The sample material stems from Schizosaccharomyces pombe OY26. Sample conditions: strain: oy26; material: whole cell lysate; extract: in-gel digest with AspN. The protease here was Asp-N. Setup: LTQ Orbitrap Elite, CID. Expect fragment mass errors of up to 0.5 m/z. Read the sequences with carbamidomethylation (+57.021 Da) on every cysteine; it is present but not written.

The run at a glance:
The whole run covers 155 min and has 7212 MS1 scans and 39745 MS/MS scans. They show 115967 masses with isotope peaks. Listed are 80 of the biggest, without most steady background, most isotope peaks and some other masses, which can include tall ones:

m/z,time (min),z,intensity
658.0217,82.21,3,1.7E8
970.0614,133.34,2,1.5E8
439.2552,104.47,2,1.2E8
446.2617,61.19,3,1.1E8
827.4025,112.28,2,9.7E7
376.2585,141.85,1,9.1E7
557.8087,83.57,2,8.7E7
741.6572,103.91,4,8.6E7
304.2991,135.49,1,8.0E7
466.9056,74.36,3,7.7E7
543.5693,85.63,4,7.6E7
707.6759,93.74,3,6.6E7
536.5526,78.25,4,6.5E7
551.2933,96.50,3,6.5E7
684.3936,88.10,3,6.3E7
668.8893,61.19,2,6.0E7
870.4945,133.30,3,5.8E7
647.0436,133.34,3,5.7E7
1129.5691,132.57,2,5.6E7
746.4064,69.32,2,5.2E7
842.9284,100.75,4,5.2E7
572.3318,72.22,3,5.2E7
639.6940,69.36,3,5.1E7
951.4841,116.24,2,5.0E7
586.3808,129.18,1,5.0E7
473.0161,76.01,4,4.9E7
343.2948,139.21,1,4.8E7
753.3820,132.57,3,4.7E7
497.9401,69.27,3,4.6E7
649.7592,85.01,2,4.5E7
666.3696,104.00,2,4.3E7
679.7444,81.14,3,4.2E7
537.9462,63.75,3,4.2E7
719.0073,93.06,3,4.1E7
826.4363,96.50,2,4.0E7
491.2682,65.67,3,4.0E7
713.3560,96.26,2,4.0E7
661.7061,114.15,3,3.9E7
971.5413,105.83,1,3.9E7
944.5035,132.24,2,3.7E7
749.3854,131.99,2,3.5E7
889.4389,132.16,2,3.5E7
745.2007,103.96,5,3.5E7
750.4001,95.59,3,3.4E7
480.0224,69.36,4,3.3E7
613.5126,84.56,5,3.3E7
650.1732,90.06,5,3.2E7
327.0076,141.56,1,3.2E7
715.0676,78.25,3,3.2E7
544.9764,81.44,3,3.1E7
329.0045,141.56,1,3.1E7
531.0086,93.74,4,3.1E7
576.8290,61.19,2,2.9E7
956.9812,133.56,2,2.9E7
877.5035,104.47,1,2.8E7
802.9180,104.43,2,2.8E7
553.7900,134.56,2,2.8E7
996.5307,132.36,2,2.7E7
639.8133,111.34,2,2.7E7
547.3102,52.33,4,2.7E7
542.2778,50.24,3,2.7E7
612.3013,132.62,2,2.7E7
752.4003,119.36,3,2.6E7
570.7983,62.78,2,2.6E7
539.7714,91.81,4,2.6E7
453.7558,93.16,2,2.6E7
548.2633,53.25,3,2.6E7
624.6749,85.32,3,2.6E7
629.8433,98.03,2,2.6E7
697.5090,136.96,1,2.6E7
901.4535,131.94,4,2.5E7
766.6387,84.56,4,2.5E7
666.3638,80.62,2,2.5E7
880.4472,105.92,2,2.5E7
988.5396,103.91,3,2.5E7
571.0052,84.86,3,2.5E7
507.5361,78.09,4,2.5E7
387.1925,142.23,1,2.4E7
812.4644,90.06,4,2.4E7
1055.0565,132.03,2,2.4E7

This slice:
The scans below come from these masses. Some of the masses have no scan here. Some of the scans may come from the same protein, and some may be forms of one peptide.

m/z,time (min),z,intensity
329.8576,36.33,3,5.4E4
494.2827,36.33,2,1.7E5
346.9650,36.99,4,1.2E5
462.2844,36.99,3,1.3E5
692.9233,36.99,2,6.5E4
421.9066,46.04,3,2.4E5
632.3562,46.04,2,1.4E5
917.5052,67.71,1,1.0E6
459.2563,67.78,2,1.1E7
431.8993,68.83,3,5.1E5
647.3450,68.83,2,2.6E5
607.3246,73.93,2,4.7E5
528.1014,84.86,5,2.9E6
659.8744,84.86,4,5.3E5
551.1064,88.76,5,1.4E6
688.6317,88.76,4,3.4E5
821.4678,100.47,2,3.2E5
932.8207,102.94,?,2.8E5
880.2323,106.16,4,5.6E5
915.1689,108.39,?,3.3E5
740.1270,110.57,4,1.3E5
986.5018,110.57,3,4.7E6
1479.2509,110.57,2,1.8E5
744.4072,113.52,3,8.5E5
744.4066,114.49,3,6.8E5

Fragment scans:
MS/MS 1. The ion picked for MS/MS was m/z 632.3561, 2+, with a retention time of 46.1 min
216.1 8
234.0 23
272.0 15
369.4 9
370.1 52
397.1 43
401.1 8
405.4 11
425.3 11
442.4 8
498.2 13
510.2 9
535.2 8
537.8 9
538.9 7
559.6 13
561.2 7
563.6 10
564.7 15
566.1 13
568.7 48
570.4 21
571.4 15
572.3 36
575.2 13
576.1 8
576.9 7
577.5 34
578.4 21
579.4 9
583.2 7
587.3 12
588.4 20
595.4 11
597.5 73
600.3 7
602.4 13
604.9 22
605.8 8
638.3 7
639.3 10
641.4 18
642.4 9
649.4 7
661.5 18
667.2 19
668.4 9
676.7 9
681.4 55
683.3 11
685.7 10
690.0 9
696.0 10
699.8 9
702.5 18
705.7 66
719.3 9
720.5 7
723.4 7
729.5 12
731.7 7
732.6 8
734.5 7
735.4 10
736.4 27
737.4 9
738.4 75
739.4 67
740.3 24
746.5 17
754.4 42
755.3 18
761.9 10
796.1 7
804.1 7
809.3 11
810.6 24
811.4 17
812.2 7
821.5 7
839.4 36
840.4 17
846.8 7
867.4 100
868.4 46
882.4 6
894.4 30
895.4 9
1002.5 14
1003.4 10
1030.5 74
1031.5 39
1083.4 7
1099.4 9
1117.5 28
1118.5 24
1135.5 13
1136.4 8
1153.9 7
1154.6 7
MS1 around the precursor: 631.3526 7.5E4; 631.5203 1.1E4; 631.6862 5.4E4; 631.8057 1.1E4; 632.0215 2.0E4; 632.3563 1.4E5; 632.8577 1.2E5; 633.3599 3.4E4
Matched peaks: y2 = 234.0; y3 = 397.1; y4 = 510.2; y8 = 894.4; y10++ = 561.2; b4 = 370.1; b8 = 754.4; b9 = 867.4; b10 = 1030.5; b11 = 1117.5; b7-H2O = 649.4; b8-H2O = 736.4; b11-H2O = 1099.4; a7 = 639.3; b8-H2O iso1 = 737.4; b8 iso1 = 755.3; b9 iso1 = 868.4; y8 iso1 = 895.4; b10 iso1 = 1031.5; b11 iso1 = 1118.5
Assignment: AAARPTVSIYSK
Assignment confidence: very strong, 99%

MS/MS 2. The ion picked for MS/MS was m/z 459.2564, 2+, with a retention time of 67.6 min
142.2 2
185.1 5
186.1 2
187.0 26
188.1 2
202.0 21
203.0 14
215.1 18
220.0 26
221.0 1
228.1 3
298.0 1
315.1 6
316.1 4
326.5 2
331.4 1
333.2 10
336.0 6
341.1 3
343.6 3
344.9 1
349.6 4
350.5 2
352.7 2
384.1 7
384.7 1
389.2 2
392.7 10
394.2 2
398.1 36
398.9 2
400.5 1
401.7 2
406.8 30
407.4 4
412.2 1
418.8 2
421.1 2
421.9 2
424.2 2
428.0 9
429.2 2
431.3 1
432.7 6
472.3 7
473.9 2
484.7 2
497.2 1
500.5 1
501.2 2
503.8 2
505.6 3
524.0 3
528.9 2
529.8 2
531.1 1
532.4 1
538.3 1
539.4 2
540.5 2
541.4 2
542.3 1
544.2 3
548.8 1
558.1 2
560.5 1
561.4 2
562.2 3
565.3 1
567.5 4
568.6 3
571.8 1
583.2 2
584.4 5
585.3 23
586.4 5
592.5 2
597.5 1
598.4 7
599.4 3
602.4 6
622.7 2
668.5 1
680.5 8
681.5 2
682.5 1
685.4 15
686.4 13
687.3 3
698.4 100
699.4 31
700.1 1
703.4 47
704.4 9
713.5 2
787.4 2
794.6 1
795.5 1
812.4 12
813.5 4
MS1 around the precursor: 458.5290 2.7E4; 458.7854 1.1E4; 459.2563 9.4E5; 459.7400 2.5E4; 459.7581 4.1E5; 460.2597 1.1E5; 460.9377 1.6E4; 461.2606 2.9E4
Matched peaks: y2 = 220.0; y3 = 333.2; y5 = 602.4; y6 = 703.4; y7++ = 401.7; b2 = 215.1; b4 = 472.3; b5 = 585.3; b6 = 698.4; b7 = 812.4; b7++ = 406.8; y2-H2O = 202.0; y3-H2O = 315.1; y5-H2O = 584.4; y6-H2O = 685.4; y7-H2O++ = 392.7; b6-H2O = 680.5; a2 = 187.0; b5 iso1 = 586.4; b6 iso1 = 699.4; y6 iso1 = 704.4; b7 iso1 = 813.5
Assignment: DVTRLINS
Assignment confidence: very strong, 99%

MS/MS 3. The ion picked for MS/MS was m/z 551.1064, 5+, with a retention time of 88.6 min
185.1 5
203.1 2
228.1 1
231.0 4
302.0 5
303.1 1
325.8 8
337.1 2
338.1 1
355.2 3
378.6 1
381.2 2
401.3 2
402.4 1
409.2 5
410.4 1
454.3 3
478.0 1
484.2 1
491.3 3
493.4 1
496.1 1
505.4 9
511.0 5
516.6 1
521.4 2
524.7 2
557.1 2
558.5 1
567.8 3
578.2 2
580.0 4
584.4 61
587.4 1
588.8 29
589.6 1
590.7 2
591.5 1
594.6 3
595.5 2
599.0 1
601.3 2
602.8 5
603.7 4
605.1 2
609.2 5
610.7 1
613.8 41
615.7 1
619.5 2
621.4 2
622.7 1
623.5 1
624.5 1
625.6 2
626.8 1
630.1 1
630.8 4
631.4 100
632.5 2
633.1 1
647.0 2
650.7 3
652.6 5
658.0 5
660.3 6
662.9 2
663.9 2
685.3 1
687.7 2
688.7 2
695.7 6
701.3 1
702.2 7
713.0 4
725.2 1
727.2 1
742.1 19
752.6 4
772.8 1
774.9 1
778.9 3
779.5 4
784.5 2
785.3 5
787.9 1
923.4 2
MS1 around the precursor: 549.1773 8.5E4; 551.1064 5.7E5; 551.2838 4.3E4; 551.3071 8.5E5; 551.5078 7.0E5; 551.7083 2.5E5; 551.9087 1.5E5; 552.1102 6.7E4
Matched peaks: y3 = 409.2; y6 = 779.5; y13++ = 752.6; y19+++ = 742.1; b2 = 231.0; b3 = 302.0; b4 = 401.3
Assignment: DDAVQSFQKTKEAVALLKEIKAYR
Assignment confidence: very strong, 99%

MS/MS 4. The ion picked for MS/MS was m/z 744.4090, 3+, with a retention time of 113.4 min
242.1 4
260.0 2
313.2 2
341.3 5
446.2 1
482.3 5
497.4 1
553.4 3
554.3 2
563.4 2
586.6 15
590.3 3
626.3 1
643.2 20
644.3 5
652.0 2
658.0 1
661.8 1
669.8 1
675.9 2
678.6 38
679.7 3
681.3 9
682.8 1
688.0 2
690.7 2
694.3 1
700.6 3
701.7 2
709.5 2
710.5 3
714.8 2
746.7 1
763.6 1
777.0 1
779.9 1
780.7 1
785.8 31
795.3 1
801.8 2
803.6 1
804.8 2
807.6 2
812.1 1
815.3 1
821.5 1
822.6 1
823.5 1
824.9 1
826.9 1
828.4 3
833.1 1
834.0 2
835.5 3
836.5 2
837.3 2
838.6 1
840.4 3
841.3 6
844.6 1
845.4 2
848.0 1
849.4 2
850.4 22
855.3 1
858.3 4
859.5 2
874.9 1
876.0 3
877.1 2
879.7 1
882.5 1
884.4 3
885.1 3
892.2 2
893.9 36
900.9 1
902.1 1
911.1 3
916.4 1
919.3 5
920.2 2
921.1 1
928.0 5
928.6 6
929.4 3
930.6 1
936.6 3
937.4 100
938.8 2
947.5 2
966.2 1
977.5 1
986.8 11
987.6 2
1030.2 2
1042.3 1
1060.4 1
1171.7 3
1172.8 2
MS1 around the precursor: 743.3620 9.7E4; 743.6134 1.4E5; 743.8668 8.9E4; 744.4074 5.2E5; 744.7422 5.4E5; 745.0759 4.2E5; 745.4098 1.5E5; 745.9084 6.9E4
Matched peaks: y4 = 482.3; y5 = 553.4; y6 = 681.3; y7 = 828.4; y10 = 1171.7; y10++ = 586.6; y11++ = 643.2; y12++ = 678.6; y14++ = 785.8; y15++ = 850.4; y16++ = 893.9; y17++ = 937.4; y18++ = 986.8; b3 = 260.0; b10 = 947.5; b9-H2O = 858.3; b9-H2O iso1 = 859.5; y10 iso1 = 1172.8
Assignment: DGSVSSETLALPFVFKAPIRP
Assignment confidence: weak, 50%
Close rivals: DGSVSSETIALPFVFKAPIRP - weak, 50%

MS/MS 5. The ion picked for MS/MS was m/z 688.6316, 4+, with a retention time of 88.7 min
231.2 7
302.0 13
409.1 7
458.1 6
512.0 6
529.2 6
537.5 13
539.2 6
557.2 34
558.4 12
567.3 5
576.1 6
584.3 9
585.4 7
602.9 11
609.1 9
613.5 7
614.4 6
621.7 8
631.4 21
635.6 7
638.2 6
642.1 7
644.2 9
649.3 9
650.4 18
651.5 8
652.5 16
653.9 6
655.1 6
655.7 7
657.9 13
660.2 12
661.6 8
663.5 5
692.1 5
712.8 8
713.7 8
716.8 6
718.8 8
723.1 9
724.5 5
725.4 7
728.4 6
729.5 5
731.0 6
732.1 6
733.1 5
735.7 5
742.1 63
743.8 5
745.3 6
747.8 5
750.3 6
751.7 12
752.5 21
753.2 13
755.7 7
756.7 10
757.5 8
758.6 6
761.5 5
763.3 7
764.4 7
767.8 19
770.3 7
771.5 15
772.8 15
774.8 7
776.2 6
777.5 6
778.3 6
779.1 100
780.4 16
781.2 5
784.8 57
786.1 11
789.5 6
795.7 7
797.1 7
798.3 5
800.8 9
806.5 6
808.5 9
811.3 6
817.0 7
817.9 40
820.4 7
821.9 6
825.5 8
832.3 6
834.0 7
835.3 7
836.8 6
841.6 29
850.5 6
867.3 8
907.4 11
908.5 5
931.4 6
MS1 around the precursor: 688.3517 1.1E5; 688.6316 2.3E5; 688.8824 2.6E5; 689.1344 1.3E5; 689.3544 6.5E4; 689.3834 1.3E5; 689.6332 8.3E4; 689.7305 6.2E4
The same neutral mass as scan 3, at another charge and at about the same time. Shared peaks include scan 3's b3, y3, y13++ and y19+++.
Matched peaks: y3 = 409.1; y4 = 537.5; y5 = 650.4; y7 = 907.4; y10++ = 602.9; y13++ = 752.5; y19+++ = 742.1; y20+++ = 784.8; y21+++ = 817.9; b3 = 302.0; b5 = 529.2; b7 = 763.3; b15-H2O++ = 800.8; y11++ or b18-H2O+++ = 652.5; y5 iso1 = 651.5; y7 iso1 = 908.5
Assignment: DDAVQSFQKTKEAVALLKEIKAYR
Assignment confidence: very strong, 99%

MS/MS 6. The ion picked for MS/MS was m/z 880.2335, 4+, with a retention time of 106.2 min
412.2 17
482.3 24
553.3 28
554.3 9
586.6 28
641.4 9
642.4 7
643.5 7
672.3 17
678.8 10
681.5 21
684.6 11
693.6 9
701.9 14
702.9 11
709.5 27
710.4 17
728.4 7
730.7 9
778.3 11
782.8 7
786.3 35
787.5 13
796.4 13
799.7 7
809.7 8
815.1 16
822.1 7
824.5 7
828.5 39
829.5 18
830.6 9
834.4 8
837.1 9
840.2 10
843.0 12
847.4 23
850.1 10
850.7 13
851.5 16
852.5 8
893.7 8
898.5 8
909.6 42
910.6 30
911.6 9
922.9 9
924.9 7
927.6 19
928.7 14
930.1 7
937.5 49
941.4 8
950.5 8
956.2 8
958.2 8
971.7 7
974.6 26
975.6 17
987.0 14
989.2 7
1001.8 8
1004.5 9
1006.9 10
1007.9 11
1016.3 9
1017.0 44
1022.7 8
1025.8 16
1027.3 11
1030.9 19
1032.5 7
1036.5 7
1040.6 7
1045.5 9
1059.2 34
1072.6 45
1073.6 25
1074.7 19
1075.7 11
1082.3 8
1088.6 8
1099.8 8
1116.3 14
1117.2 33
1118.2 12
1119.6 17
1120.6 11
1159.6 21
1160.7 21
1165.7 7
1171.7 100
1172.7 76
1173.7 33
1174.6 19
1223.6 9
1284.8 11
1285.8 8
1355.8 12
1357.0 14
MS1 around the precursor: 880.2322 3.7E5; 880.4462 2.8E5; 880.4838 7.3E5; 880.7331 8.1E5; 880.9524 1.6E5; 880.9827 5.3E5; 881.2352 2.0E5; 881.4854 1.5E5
Matched peaks: y4 = 482.3; y5 = 553.3; y6 = 681.5; y7 = 828.5; y8 = 927.6; y9 = 1074.7; y10 = 1171.7; y11 = 1284.8; y12 = 1355.8; y15++ = 850.1; y16++ = 893.7; y18++ = 987.0; y21++ = 1116.3; y23++ = 1223.6; b4 = 412.2; b7 = 709.5; b8 = 796.4; b9 = 909.6; b10 = 1072.6; b11 = 1159.6; b13++ = 701.9; b20++ = 1025.8; b21++ = 1082.3; y17++ or y26+++ = 937.5; y5 iso1 = 554.3; y7 iso1 = 829.5; y8 iso1 = 928.7; b10 iso1 = 1073.6; y9 iso1 = 1075.7; y10 iso1 = 1172.7; y11 iso1 = 1285.8
Assignment: (+42.01)-AAARPTVSIYSKDGSVSSETIALPFVFKAPIRP
Assignment confidence: very strong, 99%

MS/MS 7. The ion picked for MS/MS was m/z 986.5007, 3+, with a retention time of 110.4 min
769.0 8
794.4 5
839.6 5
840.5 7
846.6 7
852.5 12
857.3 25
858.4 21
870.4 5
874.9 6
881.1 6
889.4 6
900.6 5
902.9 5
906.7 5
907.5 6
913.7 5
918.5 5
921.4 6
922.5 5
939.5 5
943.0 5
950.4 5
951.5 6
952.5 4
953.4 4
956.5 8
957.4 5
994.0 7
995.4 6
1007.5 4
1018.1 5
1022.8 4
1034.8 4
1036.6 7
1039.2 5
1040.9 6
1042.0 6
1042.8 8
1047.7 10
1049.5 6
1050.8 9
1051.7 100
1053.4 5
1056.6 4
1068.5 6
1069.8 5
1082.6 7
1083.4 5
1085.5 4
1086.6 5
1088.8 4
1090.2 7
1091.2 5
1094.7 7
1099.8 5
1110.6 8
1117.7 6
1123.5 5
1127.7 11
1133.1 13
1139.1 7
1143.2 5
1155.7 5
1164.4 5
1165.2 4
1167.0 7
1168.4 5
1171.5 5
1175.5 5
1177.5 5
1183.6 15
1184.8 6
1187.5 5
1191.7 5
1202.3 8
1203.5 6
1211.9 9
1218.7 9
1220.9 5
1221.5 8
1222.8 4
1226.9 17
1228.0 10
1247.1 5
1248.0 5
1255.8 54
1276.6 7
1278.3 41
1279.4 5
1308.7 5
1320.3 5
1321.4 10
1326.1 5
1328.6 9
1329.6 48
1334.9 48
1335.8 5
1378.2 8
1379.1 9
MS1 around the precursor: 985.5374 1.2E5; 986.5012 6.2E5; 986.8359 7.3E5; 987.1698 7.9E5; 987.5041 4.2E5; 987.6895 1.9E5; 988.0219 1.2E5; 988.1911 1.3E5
Matched peaks: y8 = 857.3; y10 = 1117.7; y21++ = 1183.6; y22++ = 1226.9; y24++ = 1328.6; b10 = 995.4; b22++ = 1221.5
Assignment: DSVFGSTTEAAQLKKNYFLPENIISNA
Assignment confidence: strong, 90%

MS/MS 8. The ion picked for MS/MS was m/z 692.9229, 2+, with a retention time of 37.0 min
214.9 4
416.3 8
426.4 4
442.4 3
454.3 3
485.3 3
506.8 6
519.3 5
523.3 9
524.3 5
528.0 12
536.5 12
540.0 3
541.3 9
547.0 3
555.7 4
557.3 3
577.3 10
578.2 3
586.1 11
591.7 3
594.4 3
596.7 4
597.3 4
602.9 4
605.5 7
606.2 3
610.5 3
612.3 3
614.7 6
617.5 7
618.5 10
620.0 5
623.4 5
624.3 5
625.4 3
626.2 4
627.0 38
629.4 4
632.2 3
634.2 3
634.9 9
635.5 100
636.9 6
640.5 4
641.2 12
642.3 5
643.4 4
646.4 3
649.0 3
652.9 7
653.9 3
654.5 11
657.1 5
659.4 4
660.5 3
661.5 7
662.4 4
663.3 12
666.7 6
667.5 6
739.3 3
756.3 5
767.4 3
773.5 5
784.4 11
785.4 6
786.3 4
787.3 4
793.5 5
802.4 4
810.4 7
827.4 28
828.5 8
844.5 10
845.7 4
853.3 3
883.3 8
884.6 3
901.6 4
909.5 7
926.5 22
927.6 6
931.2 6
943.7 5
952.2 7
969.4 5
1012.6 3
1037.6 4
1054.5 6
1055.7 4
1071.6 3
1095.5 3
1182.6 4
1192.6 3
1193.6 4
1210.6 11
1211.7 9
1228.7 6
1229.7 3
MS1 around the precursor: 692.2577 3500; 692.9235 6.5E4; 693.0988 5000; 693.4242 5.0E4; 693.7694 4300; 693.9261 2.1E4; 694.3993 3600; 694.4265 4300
Matched peaks: y3 = 416.3; y5 = 659.4; y6 = 773.5; y7 = 844.5; y9 = 1071.6; y9++ = 536.5; y10++ = 586.1; y11++ = 635.5; b2 = 214.9; b5 = 541.3; b6 = 612.3; b9 = 969.4; b11 = 1210.6; y7-NH3 = 827.4; y8-NH3 = 926.5; b5-H2O = 523.3; b6-H2O = 594.4; b11-H2O = 1192.6; b11-NH3 = 1193.6; y7-NH3 iso1 = 828.5; y8-NH3 iso1 = 927.6; b11 iso1 = 1211.7
Assignment: DVVKVANSRKLR
Assignment confidence: very strong, 99%

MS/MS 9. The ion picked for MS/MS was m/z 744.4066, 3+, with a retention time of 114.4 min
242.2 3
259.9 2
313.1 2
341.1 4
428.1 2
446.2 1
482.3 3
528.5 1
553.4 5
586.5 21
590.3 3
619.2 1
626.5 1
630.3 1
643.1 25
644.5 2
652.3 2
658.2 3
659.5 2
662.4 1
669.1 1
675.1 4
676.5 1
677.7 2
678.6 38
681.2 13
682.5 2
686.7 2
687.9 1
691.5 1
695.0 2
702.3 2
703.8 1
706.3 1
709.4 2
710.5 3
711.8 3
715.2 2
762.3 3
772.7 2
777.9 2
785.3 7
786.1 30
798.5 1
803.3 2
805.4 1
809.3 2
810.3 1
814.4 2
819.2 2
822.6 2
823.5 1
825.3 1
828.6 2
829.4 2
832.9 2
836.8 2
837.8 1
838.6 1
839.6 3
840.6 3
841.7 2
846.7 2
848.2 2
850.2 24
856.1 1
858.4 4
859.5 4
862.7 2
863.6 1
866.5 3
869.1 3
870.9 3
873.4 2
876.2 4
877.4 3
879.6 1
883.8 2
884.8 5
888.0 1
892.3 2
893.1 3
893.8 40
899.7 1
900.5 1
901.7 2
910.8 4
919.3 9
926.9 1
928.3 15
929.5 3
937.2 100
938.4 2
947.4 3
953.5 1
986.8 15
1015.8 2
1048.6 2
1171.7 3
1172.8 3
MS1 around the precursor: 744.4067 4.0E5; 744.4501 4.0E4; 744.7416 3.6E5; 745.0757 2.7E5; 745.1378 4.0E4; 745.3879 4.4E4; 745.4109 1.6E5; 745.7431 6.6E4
Matched peaks: y4 = 482.3; y5 = 553.4; y7 = 828.6; y10 = 1171.7; y10++ = 586.5; y11++ = 643.1; y12++ = 678.6; y15++ = 850.2; y16++ = 893.8; y17++ = 937.2; y18++ = 986.8; b3 = 259.9; b10 = 947.4; b14++ = 702.3; y17-H2O++ = 928.3; b9-H2O = 858.4; y6 or y19-H2O+++ = 681.2; y10 iso1 = 1172.8
Assignment: DGSVSSETLALPFVFKAPIRP
Assignment confidence: weak, 50%
Close rivals: DGSVSSETIALPFVFKAPIRP - weak, 50%

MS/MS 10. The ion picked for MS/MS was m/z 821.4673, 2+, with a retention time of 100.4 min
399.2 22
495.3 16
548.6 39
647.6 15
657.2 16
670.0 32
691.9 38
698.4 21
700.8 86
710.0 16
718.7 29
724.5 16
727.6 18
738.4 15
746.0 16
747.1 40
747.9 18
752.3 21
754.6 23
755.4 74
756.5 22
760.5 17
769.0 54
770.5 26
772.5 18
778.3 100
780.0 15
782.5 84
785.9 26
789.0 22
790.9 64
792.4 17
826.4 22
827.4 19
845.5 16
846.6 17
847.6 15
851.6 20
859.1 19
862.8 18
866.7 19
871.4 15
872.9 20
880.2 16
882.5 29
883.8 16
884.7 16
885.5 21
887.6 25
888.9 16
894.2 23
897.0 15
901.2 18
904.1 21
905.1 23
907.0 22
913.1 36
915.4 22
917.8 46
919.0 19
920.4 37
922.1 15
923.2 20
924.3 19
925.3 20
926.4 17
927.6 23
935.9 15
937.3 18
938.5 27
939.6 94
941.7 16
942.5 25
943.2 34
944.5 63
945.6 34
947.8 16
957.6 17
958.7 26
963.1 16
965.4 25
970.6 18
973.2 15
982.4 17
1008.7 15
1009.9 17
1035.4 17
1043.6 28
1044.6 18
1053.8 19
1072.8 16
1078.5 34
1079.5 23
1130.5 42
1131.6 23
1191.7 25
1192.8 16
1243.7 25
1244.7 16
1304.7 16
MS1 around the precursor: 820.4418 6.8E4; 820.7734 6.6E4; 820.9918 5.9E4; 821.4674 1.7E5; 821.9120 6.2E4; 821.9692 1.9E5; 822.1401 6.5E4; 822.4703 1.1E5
Matched peaks: y8 = 887.6; y9 = 944.5; y10 = 1043.6; y11 = 1130.5; y12 = 1243.7; b3 = 399.2; b6 = 698.4; b7 = 755.4; b8 = 826.4; b9 = 939.6; b14++ = 769.0; y9-NH3 = 927.6; b4-NH3 = 495.3; b11-NH3 = 1191.7; b7 iso1 = 756.5; y9 iso1 = 945.6; y10 iso1 = 1044.6; y11 iso1 = 1131.6; b11-NH3 iso1 = 1192.8; y12 iso1 = 1244.7
Assignment: (+42.01)-AERLSVGALRIINTS
Assignment confidence: very strong, 99%

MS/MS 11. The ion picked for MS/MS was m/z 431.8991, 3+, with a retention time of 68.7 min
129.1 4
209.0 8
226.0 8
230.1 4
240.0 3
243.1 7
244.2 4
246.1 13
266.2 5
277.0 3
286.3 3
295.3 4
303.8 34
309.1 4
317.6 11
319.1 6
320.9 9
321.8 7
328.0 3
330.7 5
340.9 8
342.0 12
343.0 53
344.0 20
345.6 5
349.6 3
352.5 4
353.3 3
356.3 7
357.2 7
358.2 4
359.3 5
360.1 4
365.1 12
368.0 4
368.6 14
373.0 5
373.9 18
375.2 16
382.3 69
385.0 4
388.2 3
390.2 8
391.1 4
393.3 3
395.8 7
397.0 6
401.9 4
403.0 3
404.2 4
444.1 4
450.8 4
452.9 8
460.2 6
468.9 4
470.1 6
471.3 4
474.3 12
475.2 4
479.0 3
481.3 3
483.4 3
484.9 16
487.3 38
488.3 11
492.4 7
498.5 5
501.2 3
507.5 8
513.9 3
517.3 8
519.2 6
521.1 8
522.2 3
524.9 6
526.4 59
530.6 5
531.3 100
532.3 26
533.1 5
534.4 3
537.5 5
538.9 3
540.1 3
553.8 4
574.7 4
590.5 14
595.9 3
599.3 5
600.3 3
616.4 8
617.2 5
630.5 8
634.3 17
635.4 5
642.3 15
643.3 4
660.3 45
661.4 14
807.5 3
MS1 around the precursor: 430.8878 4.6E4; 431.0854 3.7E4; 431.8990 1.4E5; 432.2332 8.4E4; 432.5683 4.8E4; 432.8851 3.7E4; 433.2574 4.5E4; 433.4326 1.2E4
Matched peaks: y2 = 246.1; y3 = 375.2; y4 = 474.3; y5 = 531.3; y6 = 660.3; y8++ = 452.9; y9++ = 526.4; y10++ = 590.5; b2 = 243.1; b3 = 390.2; b4 = 487.3; b5 = 634.3; b5++ = 317.6; b6++ = 382.3; y6-H2O = 642.3; y4 iso1 = 475.2; b4 iso1 = 488.3; y5 iso1 = 532.3; b5 iso1 = 635.4; y6 iso1 = 661.4
Assignment: NKFPFEGVEVK
Assignment confidence: strong, 90%

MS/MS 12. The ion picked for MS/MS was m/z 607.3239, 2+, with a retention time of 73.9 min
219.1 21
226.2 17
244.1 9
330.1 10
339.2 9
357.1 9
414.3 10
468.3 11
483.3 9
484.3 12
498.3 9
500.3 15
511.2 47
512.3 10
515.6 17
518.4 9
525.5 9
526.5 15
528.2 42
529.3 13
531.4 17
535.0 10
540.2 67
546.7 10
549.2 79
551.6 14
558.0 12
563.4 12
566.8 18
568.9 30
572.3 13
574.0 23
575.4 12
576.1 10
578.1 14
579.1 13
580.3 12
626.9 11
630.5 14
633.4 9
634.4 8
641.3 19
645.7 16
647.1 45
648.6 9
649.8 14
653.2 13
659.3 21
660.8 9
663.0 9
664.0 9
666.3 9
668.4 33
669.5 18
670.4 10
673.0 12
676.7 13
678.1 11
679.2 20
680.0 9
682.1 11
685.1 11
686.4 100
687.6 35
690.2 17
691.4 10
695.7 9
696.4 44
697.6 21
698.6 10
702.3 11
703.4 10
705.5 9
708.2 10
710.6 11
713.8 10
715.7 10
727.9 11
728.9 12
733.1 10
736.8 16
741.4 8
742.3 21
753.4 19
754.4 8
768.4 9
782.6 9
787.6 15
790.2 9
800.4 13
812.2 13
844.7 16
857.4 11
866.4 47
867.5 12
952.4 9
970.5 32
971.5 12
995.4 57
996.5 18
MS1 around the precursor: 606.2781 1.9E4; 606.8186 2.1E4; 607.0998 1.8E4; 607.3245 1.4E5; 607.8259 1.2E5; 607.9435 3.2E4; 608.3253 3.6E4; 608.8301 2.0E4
Matched peaks: y2 = 219.1; y5 = 518.4; y7 = 686.4; y8 = 800.4; y9 = 857.4; y10 = 970.5; b2 = 244.1; b3 = 357.1; b4 = 414.3; b5 = 528.2; b7 = 696.4; b8 = 753.4; b9 = 866.4; b10 = 995.4; y3-H2O = 330.1; b3-H2O = 339.2; b5-NH3 = 511.2; a5 or y5-H2O = 500.3; b5-NH3 iso1 = 512.3; b5 iso1 = 529.3; b8 iso1 = 754.4; b9 iso1 = 867.5; y10 iso1 = 971.5; b10 iso1 = 996.5
Assignment: DKIGNPAGLETV
Assignment confidence: very strong, 99%

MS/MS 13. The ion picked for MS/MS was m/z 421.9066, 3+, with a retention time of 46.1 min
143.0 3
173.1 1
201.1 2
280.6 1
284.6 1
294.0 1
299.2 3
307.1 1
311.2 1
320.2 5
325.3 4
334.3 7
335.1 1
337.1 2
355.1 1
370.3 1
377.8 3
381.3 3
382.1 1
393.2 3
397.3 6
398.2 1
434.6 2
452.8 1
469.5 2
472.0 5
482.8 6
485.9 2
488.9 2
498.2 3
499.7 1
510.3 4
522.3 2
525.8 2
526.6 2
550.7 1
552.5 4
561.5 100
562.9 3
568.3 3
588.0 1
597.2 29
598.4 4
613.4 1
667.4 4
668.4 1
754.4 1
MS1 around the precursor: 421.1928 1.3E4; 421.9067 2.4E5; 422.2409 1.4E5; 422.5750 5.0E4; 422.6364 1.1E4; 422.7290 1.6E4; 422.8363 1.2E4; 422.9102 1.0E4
Same neutral mass as scan 1, in a different charge state and at about the same time. Shared peaks include scan 1's y3, y4 and y10++.
Matched peaks: y3 = 397.3; y4 = 510.3; y5++ = 299.2; y9++ = 525.8; y10++ = 561.5; b2 = 143.0; b6 = 568.3; b7 = 667.4; b7++ = 334.3; b8++ = 377.8; y5 or y11++ = 597.2; y3 iso1 = 398.2; b7 iso1 = 668.4
Assignment: AAARPTVSIYSK
Assignment confidence: very strong, 99%

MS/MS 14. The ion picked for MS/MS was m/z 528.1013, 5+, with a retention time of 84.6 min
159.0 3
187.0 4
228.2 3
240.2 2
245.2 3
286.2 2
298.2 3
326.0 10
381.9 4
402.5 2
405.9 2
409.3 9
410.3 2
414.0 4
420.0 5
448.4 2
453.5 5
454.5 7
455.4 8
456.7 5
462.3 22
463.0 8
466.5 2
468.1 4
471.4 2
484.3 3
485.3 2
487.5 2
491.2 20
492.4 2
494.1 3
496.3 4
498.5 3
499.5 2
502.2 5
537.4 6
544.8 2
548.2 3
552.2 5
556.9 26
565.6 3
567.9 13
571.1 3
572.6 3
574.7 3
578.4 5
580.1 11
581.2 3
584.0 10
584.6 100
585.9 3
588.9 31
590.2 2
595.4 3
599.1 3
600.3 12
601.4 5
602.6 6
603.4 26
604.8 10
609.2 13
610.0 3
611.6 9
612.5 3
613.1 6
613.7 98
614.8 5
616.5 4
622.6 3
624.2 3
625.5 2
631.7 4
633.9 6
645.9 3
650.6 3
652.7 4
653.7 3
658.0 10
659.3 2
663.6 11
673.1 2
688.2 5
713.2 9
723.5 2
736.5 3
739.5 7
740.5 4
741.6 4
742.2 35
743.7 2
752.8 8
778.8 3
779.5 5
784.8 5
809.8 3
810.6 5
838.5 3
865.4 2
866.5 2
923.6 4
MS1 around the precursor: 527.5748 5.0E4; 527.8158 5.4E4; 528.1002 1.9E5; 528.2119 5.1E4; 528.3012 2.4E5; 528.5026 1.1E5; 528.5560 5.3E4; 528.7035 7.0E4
Relative to scan 3, this peptide measures about 115.03 Da lighter. Shared peaks include scan 3's y3, y6 and y19+++. Shifted by that mass: that scan's b3 to 187.0 (b2 here), b4 to 286.2 (b3 here).
Matched peaks: y3 = 409.3; y4 = 537.4; y5++ = 326.0; y6 = 779.5; y18+++ = 713.2; y19+++ = 742.2; b2 = 187.0; b3 = 286.2; y3 iso1 = 410.3
Assignment: DAVQSFQKTKEAVALLKEIKAYR
Assignment confidence: strong, 90%

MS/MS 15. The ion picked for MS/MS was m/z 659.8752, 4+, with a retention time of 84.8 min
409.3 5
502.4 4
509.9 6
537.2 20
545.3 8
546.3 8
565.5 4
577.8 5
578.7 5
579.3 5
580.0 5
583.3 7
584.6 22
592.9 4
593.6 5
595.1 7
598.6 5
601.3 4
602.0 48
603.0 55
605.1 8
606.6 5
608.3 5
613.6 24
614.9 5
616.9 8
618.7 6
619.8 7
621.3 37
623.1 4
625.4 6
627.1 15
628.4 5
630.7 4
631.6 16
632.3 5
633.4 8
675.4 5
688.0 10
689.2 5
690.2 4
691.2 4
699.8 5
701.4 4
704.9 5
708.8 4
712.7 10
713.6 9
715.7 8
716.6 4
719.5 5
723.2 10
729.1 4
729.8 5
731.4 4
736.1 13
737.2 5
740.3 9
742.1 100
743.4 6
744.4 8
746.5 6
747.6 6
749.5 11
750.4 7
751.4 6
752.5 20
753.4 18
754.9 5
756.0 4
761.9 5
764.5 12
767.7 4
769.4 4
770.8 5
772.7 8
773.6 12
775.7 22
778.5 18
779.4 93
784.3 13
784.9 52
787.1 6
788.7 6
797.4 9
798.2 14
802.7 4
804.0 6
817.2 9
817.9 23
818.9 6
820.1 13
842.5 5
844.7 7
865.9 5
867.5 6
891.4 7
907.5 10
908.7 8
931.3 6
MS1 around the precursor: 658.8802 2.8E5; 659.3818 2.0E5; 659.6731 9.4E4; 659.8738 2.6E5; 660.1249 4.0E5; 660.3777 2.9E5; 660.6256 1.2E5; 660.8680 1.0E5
The same neutral mass as scan 14, in a different charge state and at about the same time. Recurring here: that scan's y3, y4, y6 and y19+++.
Matched peaks: y3 = 409.3; y4 = 537.2; y6 = 779.4; y7 = 907.5; y10++ = 603.0; y12++ = 688.0; y16+++ = 621.3; y19+++ = 742.1; y20+++ = 784.9; y5-NH3 = 633.4; b14++ or y13++ = 752.5
Assignment: DAVQSFQKTKEAVALLKEIKAYR
Assignment confidence: very strong, 99%

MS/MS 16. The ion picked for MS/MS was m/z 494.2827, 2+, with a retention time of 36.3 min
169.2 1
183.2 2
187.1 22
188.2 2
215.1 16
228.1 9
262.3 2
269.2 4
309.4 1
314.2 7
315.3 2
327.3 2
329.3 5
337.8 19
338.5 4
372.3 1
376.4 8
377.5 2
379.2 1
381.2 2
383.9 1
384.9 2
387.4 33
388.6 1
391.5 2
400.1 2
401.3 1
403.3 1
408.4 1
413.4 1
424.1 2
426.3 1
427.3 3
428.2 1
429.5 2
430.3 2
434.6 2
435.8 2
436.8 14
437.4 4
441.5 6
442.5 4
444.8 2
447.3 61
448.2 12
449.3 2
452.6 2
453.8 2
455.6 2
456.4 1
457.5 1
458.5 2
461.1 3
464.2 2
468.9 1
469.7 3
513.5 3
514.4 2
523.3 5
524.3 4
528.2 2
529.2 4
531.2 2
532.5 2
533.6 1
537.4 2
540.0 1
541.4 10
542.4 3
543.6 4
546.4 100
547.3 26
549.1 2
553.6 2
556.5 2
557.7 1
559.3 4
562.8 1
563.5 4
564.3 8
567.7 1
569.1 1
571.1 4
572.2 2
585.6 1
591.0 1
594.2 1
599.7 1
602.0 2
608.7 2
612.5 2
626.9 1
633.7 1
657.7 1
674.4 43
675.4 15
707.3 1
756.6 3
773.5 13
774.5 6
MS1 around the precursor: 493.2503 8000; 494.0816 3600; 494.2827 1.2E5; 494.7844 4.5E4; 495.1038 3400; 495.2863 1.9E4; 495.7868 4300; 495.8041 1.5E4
Compared with scan 8, the neutral mass is about 397.28 Da lighter. Shared peaks include that scan's b2 and b5. Moved by the same mass, divided by the ion's charge: that scan's y7 to 447.3 (y4 here), y9 to 674.4 (y6 here), y9++ to 337.8 (y6++ here), y10++ to 387.4 (y7++ here), y11++ to 436.8 (y8++ here).
Matched peaks: y4 = 447.3; y5 = 546.4; y6 = 674.4; y6++ = 337.8; y7 = 773.5; y7++ = 387.4; y8++ = 436.8; b2 = 215.1; b3 = 314.2; b5 = 541.4; y7-NH3 = 756.6; b5-H2O = 523.3; a2 = 187.1; y4 iso1 = 448.2; b5 iso1 = 542.4; y5 iso1 = 547.3; y6 iso1 = 675.4; y7 iso1 = 774.5
Assignment: DVVKVANSR
Assignment confidence: very strong, 99%

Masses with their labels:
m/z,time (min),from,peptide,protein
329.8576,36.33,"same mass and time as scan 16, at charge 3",DVVKVANSR,rpl402
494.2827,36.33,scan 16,DVVKVANSR,rpl402
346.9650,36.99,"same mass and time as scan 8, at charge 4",DVVKVANSRKLR,rpl402
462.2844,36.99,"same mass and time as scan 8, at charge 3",DVVKVANSRKLR,rpl402
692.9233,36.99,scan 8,DVVKVANSRKLR,rpl402
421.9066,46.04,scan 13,AAARPTVSIYSK,rpl402
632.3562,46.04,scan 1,AAARPTVSIYSK,rpl402
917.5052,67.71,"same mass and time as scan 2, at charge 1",DVTRLINS,rpl402 (or a close relative)
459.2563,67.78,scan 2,DVTRLINS,rpl402 (or a close relative)
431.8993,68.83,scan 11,NKFPFEGVEVK,rps5 (or a close relative)
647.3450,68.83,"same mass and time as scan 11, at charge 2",NKFPFEGVEVK,rps5 (or a close relative)
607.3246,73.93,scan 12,DKIGNPAGLETV,ssb1
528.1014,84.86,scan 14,DAVQSFQKTKEAVALLKEIKAYR,rpl402 (or a close relative)
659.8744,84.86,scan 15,DAVQSFQKTKEAVALLKEIKAYR,rpl402 (or a close relative)
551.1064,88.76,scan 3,DDAVQSFQKTKEAVALLKEIKAYR,rpl402 (or a close relative)
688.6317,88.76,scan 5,DDAVQSFQKTKEAVALLKEIKAYR,rpl402 (or a close relative)
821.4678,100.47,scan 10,(+42.01)-AERLSVGALRIINTS,ssb1
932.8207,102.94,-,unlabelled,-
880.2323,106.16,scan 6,(+42.01)-AAARPTVSIYSKDGSVSSETIALPFVFKAPIRP,rpl402
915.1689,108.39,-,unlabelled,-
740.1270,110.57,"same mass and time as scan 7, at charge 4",DSVFGSTTEAAQLKKNYFLPENIISNA,rpl402
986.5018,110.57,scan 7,DSVFGSTTEAAQLKKNYFLPENIISNA,rpl402
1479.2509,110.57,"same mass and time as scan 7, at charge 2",DSVFGSTTEAAQLKKNYFLPENIISNA,rpl402
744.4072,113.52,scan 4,DGSVSSETLALPFVFKAPIRP (I or L uncertain),rpl402 (or a close relative)
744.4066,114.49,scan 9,DGSVSSETLALPFVFKAPIRP (I or L uncertain),rpl402 (or a close relative)

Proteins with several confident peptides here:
- Scans 1, 2, 3, 4, 5, 6, 7, 8, 9, 13, 14, 15 and 16: 9 peptides of Large ribosomal subunit protein uL4A (rpl402, P35679). These scans cover residues 2-34, 155-190 and 261-295 of its 363 residues. 4 of the peptides could also come from a close relative.
- Scans 10 and 12: 2 peptides of Replication factor A protein 1 (ssb1, Q92372). These scans cover residues 2-16 and 112-123 of its 609 residues.